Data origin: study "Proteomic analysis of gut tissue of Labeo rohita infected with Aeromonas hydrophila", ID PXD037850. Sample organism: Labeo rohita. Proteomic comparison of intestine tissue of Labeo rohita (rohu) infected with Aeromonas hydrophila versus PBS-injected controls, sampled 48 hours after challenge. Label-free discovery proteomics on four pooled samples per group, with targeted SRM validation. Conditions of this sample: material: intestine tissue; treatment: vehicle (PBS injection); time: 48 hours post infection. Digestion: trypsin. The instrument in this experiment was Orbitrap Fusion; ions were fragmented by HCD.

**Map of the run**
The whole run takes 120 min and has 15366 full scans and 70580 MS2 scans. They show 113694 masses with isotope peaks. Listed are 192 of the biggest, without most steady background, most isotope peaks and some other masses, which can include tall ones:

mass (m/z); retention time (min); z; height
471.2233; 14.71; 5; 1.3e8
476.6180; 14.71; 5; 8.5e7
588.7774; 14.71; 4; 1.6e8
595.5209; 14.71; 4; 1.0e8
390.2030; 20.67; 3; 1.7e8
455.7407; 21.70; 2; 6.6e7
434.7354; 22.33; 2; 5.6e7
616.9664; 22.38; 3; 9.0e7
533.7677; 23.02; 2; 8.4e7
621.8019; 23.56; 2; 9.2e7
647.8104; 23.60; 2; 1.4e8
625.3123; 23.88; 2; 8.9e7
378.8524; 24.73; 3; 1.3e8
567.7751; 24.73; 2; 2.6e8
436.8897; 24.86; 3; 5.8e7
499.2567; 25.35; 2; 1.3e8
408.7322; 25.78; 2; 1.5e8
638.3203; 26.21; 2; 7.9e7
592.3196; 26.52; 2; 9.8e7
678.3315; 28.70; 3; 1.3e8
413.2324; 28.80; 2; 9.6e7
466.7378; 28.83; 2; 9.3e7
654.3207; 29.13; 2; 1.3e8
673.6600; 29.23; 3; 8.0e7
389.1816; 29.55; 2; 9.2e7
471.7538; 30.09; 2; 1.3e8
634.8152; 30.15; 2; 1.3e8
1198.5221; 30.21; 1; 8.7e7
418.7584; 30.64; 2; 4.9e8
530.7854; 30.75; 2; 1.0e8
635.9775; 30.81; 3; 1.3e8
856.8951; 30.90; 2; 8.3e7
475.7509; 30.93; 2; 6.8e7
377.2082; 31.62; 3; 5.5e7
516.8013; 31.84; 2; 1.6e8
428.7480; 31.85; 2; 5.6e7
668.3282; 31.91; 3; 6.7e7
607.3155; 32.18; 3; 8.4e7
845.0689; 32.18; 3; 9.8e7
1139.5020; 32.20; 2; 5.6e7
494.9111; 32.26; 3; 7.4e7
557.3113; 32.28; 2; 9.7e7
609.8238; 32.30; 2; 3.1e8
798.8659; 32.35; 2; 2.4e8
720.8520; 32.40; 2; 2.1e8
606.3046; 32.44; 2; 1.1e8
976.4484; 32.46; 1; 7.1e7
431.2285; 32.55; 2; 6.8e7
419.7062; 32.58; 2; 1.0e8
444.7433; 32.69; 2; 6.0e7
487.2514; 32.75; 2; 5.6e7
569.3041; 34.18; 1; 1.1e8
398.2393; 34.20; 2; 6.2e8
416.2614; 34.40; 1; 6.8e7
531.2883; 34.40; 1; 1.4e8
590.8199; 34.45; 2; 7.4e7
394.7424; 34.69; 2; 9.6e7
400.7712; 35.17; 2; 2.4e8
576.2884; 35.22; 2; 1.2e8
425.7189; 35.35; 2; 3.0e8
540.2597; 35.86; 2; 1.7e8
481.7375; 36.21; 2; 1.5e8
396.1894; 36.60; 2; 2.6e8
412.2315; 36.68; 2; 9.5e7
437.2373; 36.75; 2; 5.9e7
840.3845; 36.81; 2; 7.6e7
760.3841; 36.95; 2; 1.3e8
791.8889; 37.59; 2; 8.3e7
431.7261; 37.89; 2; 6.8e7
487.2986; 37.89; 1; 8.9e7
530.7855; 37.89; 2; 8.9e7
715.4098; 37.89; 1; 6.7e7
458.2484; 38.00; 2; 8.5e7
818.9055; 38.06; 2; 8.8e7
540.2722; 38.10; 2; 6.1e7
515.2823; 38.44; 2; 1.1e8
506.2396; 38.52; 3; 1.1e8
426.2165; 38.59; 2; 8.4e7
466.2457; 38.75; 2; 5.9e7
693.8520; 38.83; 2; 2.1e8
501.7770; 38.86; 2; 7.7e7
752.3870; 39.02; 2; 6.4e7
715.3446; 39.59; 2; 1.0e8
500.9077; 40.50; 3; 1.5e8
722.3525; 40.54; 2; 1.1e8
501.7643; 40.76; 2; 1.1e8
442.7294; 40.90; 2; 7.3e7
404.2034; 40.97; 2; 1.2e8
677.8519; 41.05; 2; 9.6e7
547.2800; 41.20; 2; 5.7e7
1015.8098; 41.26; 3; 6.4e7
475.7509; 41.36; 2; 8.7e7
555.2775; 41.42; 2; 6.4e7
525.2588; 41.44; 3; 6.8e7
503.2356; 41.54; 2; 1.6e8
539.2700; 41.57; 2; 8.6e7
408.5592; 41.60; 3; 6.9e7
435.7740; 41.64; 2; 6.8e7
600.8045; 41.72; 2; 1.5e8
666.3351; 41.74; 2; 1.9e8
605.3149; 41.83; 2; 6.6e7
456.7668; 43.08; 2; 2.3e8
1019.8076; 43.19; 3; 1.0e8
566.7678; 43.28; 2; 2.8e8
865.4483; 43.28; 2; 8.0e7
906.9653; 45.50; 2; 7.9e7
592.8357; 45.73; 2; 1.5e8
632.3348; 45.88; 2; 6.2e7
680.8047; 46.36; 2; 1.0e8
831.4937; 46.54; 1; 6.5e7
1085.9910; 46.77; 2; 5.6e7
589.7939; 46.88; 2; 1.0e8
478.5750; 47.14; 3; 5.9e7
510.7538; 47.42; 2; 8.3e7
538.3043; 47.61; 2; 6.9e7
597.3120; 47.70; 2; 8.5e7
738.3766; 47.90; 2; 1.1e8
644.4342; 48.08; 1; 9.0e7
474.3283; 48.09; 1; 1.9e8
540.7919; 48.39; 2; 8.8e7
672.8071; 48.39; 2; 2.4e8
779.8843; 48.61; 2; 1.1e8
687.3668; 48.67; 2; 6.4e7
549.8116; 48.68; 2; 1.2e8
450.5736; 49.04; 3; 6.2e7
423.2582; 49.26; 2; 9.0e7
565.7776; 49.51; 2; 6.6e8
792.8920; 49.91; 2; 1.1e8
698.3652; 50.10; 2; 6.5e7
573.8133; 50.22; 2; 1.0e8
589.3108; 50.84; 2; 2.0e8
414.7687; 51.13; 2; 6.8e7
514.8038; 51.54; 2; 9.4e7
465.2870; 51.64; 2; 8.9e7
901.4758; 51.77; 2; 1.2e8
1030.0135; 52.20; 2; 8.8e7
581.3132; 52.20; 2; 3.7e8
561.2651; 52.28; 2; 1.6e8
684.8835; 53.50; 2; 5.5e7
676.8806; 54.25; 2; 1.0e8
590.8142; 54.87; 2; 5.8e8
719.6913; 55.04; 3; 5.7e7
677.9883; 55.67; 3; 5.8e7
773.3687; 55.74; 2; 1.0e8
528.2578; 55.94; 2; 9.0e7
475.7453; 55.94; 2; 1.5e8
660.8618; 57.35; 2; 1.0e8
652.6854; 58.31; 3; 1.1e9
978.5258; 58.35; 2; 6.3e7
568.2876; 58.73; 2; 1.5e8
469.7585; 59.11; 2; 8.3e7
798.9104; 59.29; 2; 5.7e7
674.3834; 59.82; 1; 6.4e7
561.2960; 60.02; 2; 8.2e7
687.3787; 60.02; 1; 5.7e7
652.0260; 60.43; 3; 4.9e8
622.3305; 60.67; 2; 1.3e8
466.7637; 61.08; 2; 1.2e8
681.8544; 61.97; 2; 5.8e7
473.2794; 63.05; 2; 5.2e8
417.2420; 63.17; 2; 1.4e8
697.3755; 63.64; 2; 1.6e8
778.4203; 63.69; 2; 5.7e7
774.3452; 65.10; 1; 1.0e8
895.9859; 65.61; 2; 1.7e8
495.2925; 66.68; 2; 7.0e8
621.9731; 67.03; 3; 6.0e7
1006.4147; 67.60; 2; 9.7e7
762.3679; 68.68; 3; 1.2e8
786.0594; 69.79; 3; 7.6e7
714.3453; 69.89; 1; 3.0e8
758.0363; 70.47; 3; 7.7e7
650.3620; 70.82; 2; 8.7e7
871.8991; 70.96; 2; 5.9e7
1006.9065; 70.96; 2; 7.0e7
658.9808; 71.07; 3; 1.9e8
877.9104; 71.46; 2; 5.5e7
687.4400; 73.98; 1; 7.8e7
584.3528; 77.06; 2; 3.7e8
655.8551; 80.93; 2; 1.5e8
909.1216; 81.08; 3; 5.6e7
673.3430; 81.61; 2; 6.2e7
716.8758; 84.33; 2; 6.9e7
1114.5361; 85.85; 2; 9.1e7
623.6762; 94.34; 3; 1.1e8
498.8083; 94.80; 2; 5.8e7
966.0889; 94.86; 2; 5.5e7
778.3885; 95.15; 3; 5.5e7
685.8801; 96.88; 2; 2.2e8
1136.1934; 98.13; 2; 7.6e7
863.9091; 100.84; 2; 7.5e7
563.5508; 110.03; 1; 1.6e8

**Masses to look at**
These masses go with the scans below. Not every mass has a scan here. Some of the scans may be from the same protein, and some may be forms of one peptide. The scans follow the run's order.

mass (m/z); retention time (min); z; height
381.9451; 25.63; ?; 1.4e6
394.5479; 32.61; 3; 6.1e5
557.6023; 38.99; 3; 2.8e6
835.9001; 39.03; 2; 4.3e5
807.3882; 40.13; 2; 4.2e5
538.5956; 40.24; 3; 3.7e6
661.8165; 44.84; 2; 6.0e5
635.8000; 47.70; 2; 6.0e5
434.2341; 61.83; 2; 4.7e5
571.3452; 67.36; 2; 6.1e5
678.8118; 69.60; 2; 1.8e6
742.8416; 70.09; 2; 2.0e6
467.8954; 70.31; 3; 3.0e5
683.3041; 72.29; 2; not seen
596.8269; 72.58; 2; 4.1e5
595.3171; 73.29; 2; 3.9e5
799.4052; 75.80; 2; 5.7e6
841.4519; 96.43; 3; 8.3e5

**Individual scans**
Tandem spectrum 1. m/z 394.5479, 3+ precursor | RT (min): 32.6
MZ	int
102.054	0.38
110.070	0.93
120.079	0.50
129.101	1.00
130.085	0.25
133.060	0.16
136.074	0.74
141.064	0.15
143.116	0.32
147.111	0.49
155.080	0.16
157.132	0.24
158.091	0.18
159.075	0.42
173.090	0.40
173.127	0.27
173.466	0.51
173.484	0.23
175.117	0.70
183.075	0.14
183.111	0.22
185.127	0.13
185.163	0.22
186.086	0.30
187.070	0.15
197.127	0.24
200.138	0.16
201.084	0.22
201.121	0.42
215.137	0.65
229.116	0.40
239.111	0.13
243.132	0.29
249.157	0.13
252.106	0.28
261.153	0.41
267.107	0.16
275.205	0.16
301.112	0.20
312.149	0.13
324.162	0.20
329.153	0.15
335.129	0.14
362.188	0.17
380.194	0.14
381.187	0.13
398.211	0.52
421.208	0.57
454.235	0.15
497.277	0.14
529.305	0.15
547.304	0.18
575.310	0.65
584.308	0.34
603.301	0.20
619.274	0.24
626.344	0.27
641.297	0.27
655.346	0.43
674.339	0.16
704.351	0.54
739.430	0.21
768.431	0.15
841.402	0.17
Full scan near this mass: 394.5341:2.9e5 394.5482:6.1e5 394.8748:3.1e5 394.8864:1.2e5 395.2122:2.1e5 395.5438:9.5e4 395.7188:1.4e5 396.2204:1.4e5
What each peak is: y1 +K at 147.11, y2 +N at 261.15, y3 +H at 398.21, y4 +V at 497.28, y5 +S at 584.31, y6 +A at 655.35, y7 +L at 768.43, b2 +LD at 229.12, y1-18 at 129.10, y1-17 at 130.09, y3-17 at 381.19, a2 at 201.12, internal DAN at 301.11, internal SVH at 324.16, imm H at 110.07
Proposed peptides:
1. LDANLASVHNK	very high
Protein: C-type mannose receptor 2 (H4Q32_007697, A0ABQ8MGW1)

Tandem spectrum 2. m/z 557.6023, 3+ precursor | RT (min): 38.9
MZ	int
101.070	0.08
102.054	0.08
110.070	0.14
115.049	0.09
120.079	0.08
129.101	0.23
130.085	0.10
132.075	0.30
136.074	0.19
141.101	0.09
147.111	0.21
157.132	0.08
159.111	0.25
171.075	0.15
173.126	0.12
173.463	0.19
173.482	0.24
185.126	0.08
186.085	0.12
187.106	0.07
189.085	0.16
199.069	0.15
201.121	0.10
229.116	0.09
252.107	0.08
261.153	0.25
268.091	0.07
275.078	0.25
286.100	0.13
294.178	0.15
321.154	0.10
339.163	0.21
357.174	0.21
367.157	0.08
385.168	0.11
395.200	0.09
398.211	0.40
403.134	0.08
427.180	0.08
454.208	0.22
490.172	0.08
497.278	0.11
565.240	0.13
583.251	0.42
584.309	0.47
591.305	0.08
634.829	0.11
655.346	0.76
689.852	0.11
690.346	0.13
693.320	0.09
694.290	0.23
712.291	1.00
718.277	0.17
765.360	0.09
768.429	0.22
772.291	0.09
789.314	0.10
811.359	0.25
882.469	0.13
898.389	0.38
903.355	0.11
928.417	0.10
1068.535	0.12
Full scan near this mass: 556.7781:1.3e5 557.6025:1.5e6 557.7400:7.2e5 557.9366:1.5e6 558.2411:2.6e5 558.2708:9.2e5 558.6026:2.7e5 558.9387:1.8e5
Relative to scan 1, this peptide measures about 489.16 Da heavier. Shared peaks include that scan's y1, y2, y3, y4, y5, y6 and y7. Moved by the same mass: scan 1's b2 to 718.28 (b6 here).
What each peak is: y1 +K at 147.11, y2 +N at 261.15, y3 +H at 398.21, y4 +V at 497.28, y5 +S at 584.31, y6 +A at 655.35, y7 +L at 768.43, y8 +N at 882.47, y10 +DA at 1068.54, y11^2 +L at 591.31, y12^2 +S at 634.83, b2 +NC(+57.02) at 275.08, b3 +Q at 403.13, b4 +S at 490.17, b6 +LD at 718.28, b7 +A at 789.31, b8 +N at 903.36, y1-18 at 129.10, y1-17 at 130.09, y13-18^2 at 689.85, y13-17^2 at 690.35, b7-17 at 772.29, internal ASVH at 395.20, imm Q at 101.07, imm H at 110.07
Proposed peptides:
1. NC(+57.02)QSLDANLASVHNK	very high
Protein: C-type mannose receptor 2 (H4Q32_007697, A0ABQ8MGW1)
Probably co-isolated: ESSVEEC(+57.02)FK, 2+, precursor 557.74. Ions: y2 at 294.18, y3 at 454.21, y4 at 583.25, y5 at 712.29, y6 at 811.36, y7 at 898.39

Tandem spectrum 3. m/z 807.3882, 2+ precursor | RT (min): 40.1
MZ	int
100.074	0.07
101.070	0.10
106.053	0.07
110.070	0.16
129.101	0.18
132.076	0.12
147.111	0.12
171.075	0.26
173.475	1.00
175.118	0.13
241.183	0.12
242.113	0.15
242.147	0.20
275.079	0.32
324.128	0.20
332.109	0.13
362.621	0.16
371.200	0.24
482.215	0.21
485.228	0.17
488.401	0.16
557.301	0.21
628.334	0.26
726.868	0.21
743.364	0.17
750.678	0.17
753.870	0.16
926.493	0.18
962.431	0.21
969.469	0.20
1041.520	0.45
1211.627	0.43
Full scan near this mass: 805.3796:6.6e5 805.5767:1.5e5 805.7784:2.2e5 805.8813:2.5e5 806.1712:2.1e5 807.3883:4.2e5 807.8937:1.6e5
What each peak is: y1 +K at 147.11, y3 +HS at 371.20, y5 +SV at 557.30, y6 +A at 628.33, y9 +ANL at 926.49, y10 +D at 1041.52, y12 +GL at 1211.63, b2 +NC(+57.02) at 275.08, y1-18 at 129.10, imm Q at 101.07, imm H at 110.07
Proposed peptides:
1. NC(+57.02)QGLDANLASVHSK	very high
Protein: C-type mannose receptor 2 (H4Q32_007697, A0ABQ8MGW1)

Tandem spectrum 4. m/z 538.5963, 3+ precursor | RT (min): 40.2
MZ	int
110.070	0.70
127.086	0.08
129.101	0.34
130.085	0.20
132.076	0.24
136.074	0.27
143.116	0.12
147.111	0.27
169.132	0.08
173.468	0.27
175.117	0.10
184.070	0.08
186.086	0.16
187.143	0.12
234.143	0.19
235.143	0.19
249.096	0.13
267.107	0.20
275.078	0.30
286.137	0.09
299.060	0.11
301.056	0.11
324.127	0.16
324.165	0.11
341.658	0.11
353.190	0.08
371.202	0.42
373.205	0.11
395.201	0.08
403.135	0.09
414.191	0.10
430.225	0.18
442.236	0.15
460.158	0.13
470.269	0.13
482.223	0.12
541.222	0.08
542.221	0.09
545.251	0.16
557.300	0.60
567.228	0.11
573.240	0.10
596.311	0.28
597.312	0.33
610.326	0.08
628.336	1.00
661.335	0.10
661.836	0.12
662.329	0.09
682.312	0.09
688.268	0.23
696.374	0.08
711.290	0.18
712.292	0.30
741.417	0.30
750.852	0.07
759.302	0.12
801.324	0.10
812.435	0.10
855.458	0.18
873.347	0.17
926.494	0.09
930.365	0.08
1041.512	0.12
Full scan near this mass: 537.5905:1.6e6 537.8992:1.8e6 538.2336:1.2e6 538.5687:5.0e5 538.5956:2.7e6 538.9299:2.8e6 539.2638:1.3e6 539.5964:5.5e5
The same neutral mass as scan 3, at another charge and at about the same time. Recurring here: scan 3's b2, y1, y3, y5, y6, y9 and y10.
What each peak is: y1 +K at 147.11, y2 +S at 234.14, y3 +H at 371.20, y4 +V at 470.27, y5 +S at 557.30, y6 +A at 628.34, y7 +L at 741.42, y8 +N at 855.46, y9 +A at 926.49, y10 +D at 1041.51, b2 +NC(+57.02) at 275.08, b3 +Q at 403.14, b4 +G at 460.16, b5 +L at 573.24, b6 +D at 688.27, b7 +A at 759.30, b8 +N at 873.35, y1-18 at 129.10, y1-17 at 130.09, y3-18 at 353.19, y6-18 at 610.33, y12-18^2 at 597.31, y13-18^2 at 661.34, y13-17^2 at 661.84, internal QG at 186.09, internal GLD at 286.14, internal SVH at 324.17, internal ASVH at 395.20, internal QGLD at 414.19, imm H at 110.07
Proposed peptides:
1. NC(+57.02)QGLDANLASVHSK	very high
Protein: C-type mannose receptor 2 (H4Q32_007697, A0ABQ8MGW1)

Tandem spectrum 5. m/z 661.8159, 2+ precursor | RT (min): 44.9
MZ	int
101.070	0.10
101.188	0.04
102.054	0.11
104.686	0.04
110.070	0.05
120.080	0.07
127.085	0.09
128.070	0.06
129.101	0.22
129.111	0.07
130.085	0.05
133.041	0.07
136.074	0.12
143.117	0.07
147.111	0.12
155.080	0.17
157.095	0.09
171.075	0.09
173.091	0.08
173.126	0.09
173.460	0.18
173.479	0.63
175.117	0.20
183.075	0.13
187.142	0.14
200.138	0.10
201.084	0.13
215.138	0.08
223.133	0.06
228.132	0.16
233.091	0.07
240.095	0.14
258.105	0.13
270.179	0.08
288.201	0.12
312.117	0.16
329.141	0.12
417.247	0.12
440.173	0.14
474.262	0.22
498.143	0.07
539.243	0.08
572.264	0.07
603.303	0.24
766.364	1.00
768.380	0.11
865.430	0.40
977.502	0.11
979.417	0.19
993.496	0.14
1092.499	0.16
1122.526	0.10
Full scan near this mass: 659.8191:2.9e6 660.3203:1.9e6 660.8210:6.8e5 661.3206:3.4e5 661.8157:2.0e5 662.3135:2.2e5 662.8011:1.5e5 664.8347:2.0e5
What each peak is: y1 +R at 175.12, y2 +I at 288.20, y3 +E at 417.25, y4 +G at 474.26, y5 +E at 603.30, y6 +Y at 766.36, y7 +V at 865.43, y8 +Q at 993.50, y9 +E at 1122.53, b2 +EA at 201.08, b2-18 at 183.08, b3-18 at 312.12, b4-18 at 440.17, b5-18 at 539.24, a1 at 102.05, a2 at 173.09, internal QV-28 at 200.14, internal QV at 228.13, internal EQ-18 at 240.10, internal EQ at 258.11, internal AEQ at 329.14, imm Q at 101.07, imm R at 129.11, imm Y at 136.07
Proposed peptides:
1. EAEQVYEGEIR	very high
Protein: Aldehyde oxidase 1-like protein (ROHU_008137, A0A498MB87)

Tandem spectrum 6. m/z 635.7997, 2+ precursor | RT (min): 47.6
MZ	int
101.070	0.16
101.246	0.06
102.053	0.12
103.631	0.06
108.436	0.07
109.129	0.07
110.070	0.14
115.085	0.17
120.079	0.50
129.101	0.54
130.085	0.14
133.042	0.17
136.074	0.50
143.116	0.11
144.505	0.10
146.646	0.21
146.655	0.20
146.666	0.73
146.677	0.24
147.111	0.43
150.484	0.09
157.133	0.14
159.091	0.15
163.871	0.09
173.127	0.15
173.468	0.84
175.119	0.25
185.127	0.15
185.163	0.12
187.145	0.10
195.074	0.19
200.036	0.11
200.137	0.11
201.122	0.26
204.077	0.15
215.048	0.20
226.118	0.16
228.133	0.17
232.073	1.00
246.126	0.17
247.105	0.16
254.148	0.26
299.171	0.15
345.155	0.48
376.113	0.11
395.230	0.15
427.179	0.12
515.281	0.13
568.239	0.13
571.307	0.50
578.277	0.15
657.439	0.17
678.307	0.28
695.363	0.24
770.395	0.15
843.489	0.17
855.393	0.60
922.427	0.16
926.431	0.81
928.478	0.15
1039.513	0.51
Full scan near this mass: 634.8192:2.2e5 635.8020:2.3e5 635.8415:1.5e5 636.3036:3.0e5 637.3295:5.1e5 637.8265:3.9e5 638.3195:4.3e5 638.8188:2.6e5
What each peak is: y1 +K at 147.11, y6 at 695.36, y7 +C(+57.02) at 855.39, y8 +A at 926.43, y9 +L at 1039.51, b2 +AC(+57.02) at 232.07, b3 +L at 345.16, y1-18 at 129.10, y1-17 at 130.09, a2 at 204.08, imm Q at 101.07, imm F at 120.08, imm C(cam) at 133.04
Proposed peptides:
1. AC(+57.02)LAC(+57.02)ATQFTK	very high
Protein: Aldehyde oxidase 1-like protein (ROHU_008137, A0A498MB87)

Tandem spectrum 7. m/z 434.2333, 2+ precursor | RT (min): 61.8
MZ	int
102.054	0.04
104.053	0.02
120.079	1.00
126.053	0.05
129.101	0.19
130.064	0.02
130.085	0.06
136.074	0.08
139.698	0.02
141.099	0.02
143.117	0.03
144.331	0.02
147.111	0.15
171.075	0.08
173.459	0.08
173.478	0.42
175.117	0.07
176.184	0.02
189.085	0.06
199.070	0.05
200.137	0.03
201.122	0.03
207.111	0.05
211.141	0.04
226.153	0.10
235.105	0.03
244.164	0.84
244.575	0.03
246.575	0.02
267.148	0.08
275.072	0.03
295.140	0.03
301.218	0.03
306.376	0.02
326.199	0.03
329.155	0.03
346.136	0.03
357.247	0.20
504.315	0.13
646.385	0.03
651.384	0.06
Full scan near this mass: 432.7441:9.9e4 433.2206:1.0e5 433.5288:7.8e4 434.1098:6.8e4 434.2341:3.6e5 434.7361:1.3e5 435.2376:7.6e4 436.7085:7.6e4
What each peak is: y1 +K at 147.11, y2 +P at 244.16, y3 +L at 357.25, y4 +F at 504.32, y5 +F at 651.38, y5^2 at 326.20, y1-18 at 129.10, y1-17 at 130.09, y2-18 at 226.15, b2-18 at 199.07, b3-18 at 346.14, a1 at 102.05, a2 at 189.09, internal SF-28 at 207.11, internal LP at 211.14, internal SF at 235.11, internal FF-28 at 267.15, internal FF at 295.14, imm F at 120.08
Proposed peptides:
1. ESFFLPK	high
Protein: Aldehyde oxidase 1-like protein (ROHU_008137, A0A498MB87)

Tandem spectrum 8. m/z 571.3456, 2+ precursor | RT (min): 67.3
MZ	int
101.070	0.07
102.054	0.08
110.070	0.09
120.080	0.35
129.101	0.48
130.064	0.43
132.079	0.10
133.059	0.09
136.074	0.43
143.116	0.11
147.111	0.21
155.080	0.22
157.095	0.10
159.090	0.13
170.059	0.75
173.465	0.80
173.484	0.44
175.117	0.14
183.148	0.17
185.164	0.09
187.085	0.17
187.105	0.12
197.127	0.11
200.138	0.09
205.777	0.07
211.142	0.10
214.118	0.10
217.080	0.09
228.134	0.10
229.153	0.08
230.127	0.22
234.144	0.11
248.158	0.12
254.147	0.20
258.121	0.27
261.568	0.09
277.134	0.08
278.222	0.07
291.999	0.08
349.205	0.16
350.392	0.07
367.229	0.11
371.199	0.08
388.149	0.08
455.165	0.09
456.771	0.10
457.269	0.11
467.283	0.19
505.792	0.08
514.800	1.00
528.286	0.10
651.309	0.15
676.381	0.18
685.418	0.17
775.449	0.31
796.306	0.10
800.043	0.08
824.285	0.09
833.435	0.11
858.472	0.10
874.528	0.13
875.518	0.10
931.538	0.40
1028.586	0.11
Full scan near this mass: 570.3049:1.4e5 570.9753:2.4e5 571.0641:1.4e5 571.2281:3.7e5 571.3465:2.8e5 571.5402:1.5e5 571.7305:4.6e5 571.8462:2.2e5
What each peak is: y1 +K at 147.11, y2 +T at 248.16, y3 +T at 349.21, y6 +DVI at 676.38, y7 +V at 775.45, y9 +GV at 931.54, y10 +P at 1028.59, y10^2 at 514.80, b2 +LP at 211.14, b4 +GV at 367.23, y1-18 at 129.10, y9-18^2 at 457.27, y10-18^2 at 505.79, a2 at 183.15, internal PGV at 254.15
Proposed peptides:
1. LPGVVDVITTK	very high
Protein: Aldehyde oxidase 1-like protein (ROHU_008137, A0A498MB87)

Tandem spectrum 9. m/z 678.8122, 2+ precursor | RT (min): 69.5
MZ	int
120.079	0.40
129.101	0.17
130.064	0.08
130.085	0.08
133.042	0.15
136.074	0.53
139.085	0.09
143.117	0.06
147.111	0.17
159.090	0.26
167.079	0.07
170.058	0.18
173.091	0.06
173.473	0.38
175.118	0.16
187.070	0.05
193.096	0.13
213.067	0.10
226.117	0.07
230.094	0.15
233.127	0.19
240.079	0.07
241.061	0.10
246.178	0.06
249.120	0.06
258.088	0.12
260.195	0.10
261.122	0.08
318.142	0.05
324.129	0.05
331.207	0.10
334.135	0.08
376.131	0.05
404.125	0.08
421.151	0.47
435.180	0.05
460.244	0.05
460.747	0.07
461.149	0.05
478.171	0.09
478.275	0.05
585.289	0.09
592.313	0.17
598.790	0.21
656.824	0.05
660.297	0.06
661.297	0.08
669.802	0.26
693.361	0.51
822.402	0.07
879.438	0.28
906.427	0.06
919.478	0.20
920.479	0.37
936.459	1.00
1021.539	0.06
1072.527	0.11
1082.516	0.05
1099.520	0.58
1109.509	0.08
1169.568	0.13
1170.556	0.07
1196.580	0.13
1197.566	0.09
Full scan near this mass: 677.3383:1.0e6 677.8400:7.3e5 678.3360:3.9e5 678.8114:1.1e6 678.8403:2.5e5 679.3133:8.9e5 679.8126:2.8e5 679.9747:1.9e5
What each peak is: y1 +R at 175.12, y3 +GV at 331.21, y4 +F at 478.28, y5 +N at 592.31, y6 +T at 693.36, y7 +W at 879.44, y8 +G at 936.46, y9 +Y at 1099.52, y10 +P at 1196.58, y10^2 at 598.79, b2 +C(+57.02)P at 258.09, b3 +Y at 421.15, b4 +G at 478.17, b2-18 at 240.08, a1 at 133.04, a2 at 230.09, precursor-18^2 at 669.80, internal PY-28 at 233.13, internal PY at 261.12, internal PYG at 318.14, imm F at 120.08, imm Y at 136.07, imm W at 159.09
Proposed peptides:
1. C(+57.02)PYGWTNFGVR	very high
Protein: C-type mannose receptor 2 (H4Q32_007697, A0ABQ8MGW1)

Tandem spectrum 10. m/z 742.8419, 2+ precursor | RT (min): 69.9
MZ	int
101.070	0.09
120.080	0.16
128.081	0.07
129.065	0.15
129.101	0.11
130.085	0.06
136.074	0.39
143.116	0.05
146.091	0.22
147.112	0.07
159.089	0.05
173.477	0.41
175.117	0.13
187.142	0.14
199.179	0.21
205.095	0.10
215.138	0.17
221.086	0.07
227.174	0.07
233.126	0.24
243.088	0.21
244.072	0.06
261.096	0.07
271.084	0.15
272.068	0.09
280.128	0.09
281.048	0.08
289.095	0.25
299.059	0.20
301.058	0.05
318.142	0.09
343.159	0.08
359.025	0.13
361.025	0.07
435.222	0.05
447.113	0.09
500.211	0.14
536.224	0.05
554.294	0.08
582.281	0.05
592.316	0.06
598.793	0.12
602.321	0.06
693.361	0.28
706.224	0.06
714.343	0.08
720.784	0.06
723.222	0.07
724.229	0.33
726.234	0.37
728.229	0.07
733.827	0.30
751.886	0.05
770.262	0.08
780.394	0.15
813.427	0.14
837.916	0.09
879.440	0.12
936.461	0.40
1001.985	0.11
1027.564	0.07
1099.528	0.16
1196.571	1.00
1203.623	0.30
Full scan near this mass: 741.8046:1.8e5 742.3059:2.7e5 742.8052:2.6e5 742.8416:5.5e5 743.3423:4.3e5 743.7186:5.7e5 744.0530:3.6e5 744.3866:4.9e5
Relative to scan 9, this peptide measures about 128.06 Da heavier. Recurring here: scan 9's y1, y5, y6, y7, y8, y9, y10 and y10^2.
What each peak is: y1 +R at 175.12, y5 at 592.32, y6 +T at 693.36, y7 +W at 879.44, y8 +G at 936.46, y9 +Y at 1099.53, y10 +P at 1196.57, y10^2 at 598.79, b2 +QC(+57.02) at 289.10, b2-18 at 271.08, b2-17 at 272.07, a1 at 101.07, a2 at 261.10, precursor-18^2 at 733.83, internal PYG at 318.14, imm F at 120.08, imm Y at 136.07, imm W at 159.09
Proposed peptides:
1. QC(+57.02)PYGWTNFGVR	very high
Protein: C-type mannose receptor 2 (H4Q32_007697, A0ABQ8MGW1)

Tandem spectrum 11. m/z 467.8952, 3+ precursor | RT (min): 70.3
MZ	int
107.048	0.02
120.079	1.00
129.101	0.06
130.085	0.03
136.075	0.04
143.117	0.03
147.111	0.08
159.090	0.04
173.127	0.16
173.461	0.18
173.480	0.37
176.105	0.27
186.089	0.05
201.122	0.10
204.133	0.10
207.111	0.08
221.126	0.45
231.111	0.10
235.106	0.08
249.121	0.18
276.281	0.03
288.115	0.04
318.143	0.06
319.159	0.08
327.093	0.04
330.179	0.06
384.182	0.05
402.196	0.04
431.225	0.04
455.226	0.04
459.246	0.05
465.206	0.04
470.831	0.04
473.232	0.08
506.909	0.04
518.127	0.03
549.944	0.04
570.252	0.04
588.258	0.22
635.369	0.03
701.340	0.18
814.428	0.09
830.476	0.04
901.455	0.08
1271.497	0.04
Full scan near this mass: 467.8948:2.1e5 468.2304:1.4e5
What each peak is: -
Proposed peptides: no confident match

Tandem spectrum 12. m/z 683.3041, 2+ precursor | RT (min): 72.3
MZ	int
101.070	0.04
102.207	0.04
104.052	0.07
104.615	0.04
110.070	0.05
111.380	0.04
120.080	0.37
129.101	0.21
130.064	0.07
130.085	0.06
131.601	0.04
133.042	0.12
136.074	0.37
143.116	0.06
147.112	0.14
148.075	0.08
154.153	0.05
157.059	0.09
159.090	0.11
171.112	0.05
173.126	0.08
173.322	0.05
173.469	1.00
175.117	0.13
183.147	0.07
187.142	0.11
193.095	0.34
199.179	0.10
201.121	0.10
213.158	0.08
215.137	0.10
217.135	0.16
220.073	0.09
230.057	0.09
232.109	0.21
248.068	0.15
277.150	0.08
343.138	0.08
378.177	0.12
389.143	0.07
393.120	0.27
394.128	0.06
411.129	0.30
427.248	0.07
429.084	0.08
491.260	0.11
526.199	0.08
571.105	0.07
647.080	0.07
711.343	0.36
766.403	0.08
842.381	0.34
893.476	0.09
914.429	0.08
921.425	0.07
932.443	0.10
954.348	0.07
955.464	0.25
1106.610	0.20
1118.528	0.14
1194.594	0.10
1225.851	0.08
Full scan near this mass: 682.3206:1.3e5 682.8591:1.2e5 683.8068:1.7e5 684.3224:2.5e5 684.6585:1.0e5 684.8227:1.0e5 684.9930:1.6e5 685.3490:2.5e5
What each peak is: y1 +K at 147.11, y3 +C(+57.02)A at 378.18, y4 +L at 491.26, y6 +GY at 711.34, y7 +M at 842.38, y8 +L at 955.46, y9 +Y at 1118.53, b2 +C(+57.02)S at 248.07, b3 +Y at 411.13, y1-18 at 129.10, y1-17 at 130.09, y2-17 at 201.12, b2-18 at 230.06, b3-18 at 393.12, a1 at 133.04, a2 at 220.07, imm M at 104.05, imm Y at 136.07
Proposed peptides:
1. C(+57.02)SYLMGYLC(+57.02)AK	very high
Protein: a variant or close relative of C-type mannose receptor 2 (H4Q32_007697, A0ABQ8MGW1)

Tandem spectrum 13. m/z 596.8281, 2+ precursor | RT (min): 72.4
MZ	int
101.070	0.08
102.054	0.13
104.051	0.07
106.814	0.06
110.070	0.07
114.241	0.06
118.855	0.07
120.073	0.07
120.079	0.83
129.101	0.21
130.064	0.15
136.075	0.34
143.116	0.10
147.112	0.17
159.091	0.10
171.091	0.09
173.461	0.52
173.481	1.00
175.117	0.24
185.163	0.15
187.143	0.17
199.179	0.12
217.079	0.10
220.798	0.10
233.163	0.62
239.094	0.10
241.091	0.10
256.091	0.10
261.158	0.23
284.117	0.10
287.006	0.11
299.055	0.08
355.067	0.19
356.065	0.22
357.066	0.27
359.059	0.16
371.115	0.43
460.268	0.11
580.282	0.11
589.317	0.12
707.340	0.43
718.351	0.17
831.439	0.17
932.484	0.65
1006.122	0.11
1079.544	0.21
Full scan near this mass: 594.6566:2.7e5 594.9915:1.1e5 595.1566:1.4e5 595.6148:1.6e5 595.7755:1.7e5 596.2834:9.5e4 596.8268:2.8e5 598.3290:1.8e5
What each peak is: y1 +K at 147.11, y4 +AIE at 460.27, y5 +E at 589.32, y6 +E at 718.35, y7 +L at 831.44, y8 +T at 932.48, y9 +F at 1079.54, b2 +IF at 261.16, y1-18 at 129.10, a2 at 233.16, imm E at 102.05, imm F at 120.08
Proposed peptides:
1. IFTLEEAIEK	very high
Protein: Aldehyde oxidase 1-like protein (ROHU_008137, A0A498MB87)

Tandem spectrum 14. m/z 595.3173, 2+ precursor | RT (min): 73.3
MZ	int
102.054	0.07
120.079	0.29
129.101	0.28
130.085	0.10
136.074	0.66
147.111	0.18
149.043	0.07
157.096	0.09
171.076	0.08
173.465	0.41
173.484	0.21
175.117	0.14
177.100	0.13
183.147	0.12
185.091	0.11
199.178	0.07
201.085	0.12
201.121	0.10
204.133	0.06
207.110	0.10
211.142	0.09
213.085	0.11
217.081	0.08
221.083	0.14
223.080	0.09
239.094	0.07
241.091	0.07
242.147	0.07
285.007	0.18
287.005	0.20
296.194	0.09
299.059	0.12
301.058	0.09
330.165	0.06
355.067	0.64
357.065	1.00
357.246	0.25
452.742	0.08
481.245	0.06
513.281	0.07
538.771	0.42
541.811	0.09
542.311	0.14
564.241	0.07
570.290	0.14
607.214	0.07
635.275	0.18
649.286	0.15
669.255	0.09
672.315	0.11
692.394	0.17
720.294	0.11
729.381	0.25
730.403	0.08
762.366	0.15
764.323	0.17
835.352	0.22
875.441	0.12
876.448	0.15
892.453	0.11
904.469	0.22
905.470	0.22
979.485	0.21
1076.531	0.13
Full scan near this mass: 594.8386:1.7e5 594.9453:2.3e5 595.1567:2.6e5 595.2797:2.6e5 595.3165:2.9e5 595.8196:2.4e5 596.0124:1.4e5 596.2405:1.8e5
What each peak is: y1 +K at 147.11, y3 +PL at 357.25, y7 at 892.45, y8 +S at 979.49, y9 +P at 1076.53, y9^2 at 538.77, b2 +IP at 211.14, b6 at 720.29, y1-18 at 129.10, y1-17 at 130.09, a2 at 183.15, internal PSFC(+57.02)D at 607.21, imm F at 120.08
Proposed peptides:
1. IPSFC(+57.02)DIPLK	very high
Protein: Aldehyde oxidase 1-like protein (ROHU_008137, A0A498MB87)

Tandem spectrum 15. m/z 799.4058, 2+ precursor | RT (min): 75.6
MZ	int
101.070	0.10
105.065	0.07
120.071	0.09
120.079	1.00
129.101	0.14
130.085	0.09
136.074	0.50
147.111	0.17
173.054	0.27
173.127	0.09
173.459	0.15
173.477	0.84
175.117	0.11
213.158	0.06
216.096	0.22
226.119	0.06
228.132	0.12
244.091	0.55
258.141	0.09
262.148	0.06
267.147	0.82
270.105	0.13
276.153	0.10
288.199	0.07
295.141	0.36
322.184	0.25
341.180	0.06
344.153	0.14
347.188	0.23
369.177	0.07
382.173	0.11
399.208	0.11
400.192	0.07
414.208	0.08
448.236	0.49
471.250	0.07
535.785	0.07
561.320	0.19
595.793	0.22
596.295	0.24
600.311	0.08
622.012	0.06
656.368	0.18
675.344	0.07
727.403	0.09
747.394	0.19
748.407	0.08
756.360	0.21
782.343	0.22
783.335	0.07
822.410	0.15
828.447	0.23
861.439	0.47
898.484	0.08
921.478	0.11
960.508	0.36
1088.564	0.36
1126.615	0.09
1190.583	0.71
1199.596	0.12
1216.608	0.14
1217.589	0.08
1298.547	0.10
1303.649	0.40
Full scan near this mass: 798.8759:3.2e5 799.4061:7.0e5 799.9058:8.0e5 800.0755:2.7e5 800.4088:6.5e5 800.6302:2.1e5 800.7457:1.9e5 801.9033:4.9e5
What each peak is: y1 +K at 147.11, y2 +E at 276.15, y3 +A at 347.19, y4 +T at 448.24, y5 +I at 561.32, y6 +W at 747.39, y7 +N at 861.44, y8 +V at 960.51, y9 +Q at 1088.56, y11 +SQ at 1303.65, b2 +FF at 295.14, b3 +S at 382.17, y1-18 at 129.10, y1-17 at 130.09, y2-18 at 258.14, y9-18^2 at 535.79, y10-17 at 1199.60, a2 at 267.15, internal SQ at 216.10, internal QV at 228.13, internal SQQ at 344.15, internal VNW at 400.19, internal NWI at 414.21, imm Q at 101.07, imm F at 120.08
Proposed peptides:
1. FFSQQVNWITAEK	very high
Protein: C-type mannose receptor 2 (H4Q32_007697, A0ABQ8MGW1)

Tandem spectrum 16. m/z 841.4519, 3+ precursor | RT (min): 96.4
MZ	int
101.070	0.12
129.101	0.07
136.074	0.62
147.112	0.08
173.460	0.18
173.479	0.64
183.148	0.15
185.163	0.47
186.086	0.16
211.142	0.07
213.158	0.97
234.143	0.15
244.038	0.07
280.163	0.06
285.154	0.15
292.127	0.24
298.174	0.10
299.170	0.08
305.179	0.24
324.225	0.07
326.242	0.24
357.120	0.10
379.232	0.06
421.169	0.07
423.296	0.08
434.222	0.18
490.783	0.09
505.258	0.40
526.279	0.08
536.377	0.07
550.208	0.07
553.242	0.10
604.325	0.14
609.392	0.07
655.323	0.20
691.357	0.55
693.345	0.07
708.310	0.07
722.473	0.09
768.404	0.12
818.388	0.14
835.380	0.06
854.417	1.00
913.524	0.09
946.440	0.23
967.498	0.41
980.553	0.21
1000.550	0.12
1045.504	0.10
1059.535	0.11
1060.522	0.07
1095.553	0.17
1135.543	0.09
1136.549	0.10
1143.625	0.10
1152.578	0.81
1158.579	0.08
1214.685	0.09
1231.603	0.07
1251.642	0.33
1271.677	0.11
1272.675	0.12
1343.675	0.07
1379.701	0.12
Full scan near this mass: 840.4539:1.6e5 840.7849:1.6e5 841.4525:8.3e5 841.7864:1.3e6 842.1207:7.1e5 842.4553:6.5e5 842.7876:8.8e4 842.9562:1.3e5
What each peak is: y1 +K at 147.11, y2 +S at 234.14, y3 +A at 305.18, y4 +E at 434.22, y5 +A at 505.26, y6 +V at 604.33, y7 +S at 691.36, y8 +Y at 854.42, y9 +L at 967.50, y10 +Q at 1095.55, y11 +G at 1152.58, y12 +V at 1251.64, y13 +Q at 1379.70, b2 +VI at 213.16, b3 +L at 326.24, b4 +P at 423.30, b5 +I at 536.38, b7 +SV at 722.47, b9 +EE at 980.55, b10 +Y at 1143.63, b11 +Q at 1271.68, y1-18 at 129.10, y11-17 at 1135.54, a2 at 185.16, internal LP-28 at 183.15, internal GQ at 186.09, internal LP at 211.14, internal PIS-18 at 280.16, internal QVG at 285.15, internal YQ at 292.13, internal PIS at 298.17, internal GQL at 299.17, internal ILP at 324.23, internal EYQ at 421.17, internal PISVE at 526.28, internal EEYQ at 550.21, internal PISVEE at 655.32, imm Q at 101.07, imm Y at 136.07, y11-17 13C at 1136.55, b11 13C at 1272.68
Proposed peptides:
1. VILPISVEEYQVGQLYSVAEASK	very high
Protein: Phosphatidylinositol transfer protein alpha isoform (ROHU_006447, A0A498LMP5)

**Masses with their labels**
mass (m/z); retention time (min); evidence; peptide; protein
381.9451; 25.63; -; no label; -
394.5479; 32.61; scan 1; LDANLASVHNK; C-type mannose receptor 2 (A0ABQ8MGW1)
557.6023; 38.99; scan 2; NC(+57.02)QSLDANLASVHNK; C-type mannose receptor 2 (A0ABQ8MGW1)
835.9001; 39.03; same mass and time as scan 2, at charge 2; NC(+57.02)QSLDANLASVHNK; C-type mannose receptor 2 (A0ABQ8MGW1)
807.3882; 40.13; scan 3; NC(+57.02)QGLDANLASVHSK; C-type mannose receptor 2 (A0ABQ8MGW1)
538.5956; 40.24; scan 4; NC(+57.02)QGLDANLASVHSK; C-type mannose receptor 2 (A0ABQ8MGW1)
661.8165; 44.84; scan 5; EAEQVYEGEIR; Aldehyde oxidase 1-like protein (A0A498MB87)
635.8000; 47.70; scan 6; AC(+57.02)LAC(+57.02)ATQFTK; Aldehyde oxidase 1-like protein (A0A498MB87)
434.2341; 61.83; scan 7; ESFFLPK; Aldehyde oxidase 1-like protein (A0A498MB87)
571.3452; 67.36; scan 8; LPGVVDVITTK; Aldehyde oxidase 1-like protein (A0A498MB87)
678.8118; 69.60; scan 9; C(+57.02)PYGWTNFGVR; C-type mannose receptor 2 (A0ABQ8MGW1)
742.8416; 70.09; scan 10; QC(+57.02)PYGWTNFGVR; C-type mannose receptor 2 (A0ABQ8MGW1)
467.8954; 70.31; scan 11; no label; -
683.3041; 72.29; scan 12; C(+57.02)SYLMGYLC(+57.02)AK; a variant or close relative of C-type mannose receptor 2 (A0ABQ8MGW1)
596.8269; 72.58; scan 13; IFTLEEAIEK; Aldehyde oxidase 1-like protein (A0A498MB87)
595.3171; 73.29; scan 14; IPSFC(+57.02)DIPLK; Aldehyde oxidase 1-like protein (A0A498MB87)
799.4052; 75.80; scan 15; FFSQQVNWITAEK; C-type mannose receptor 2 (A0ABQ8MGW1)
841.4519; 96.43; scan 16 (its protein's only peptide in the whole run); VILPISVEEYQVGQLYSVAEASK; Phosphatidylinositol transfer protein alpha isoform (A0A498LMP5) (rests on one peptide)

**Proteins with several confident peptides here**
- Scans 1, 2, 3, 4, 9, 10, 12 and 15: 7 peptides of C-type mannose receptor 2 (H4Q32_007697, A0ABQ8MGW1) or of its close relatives.
- Scans 5, 6, 7, 8, 13 and 14: 6 peptides of Aldehyde oxidase 1-like protein (ROHU_008137, A0A498MB87). These scans cover residues 408-418, 477-493, 507-517, 872-881 and 945-955 of its 974 residues.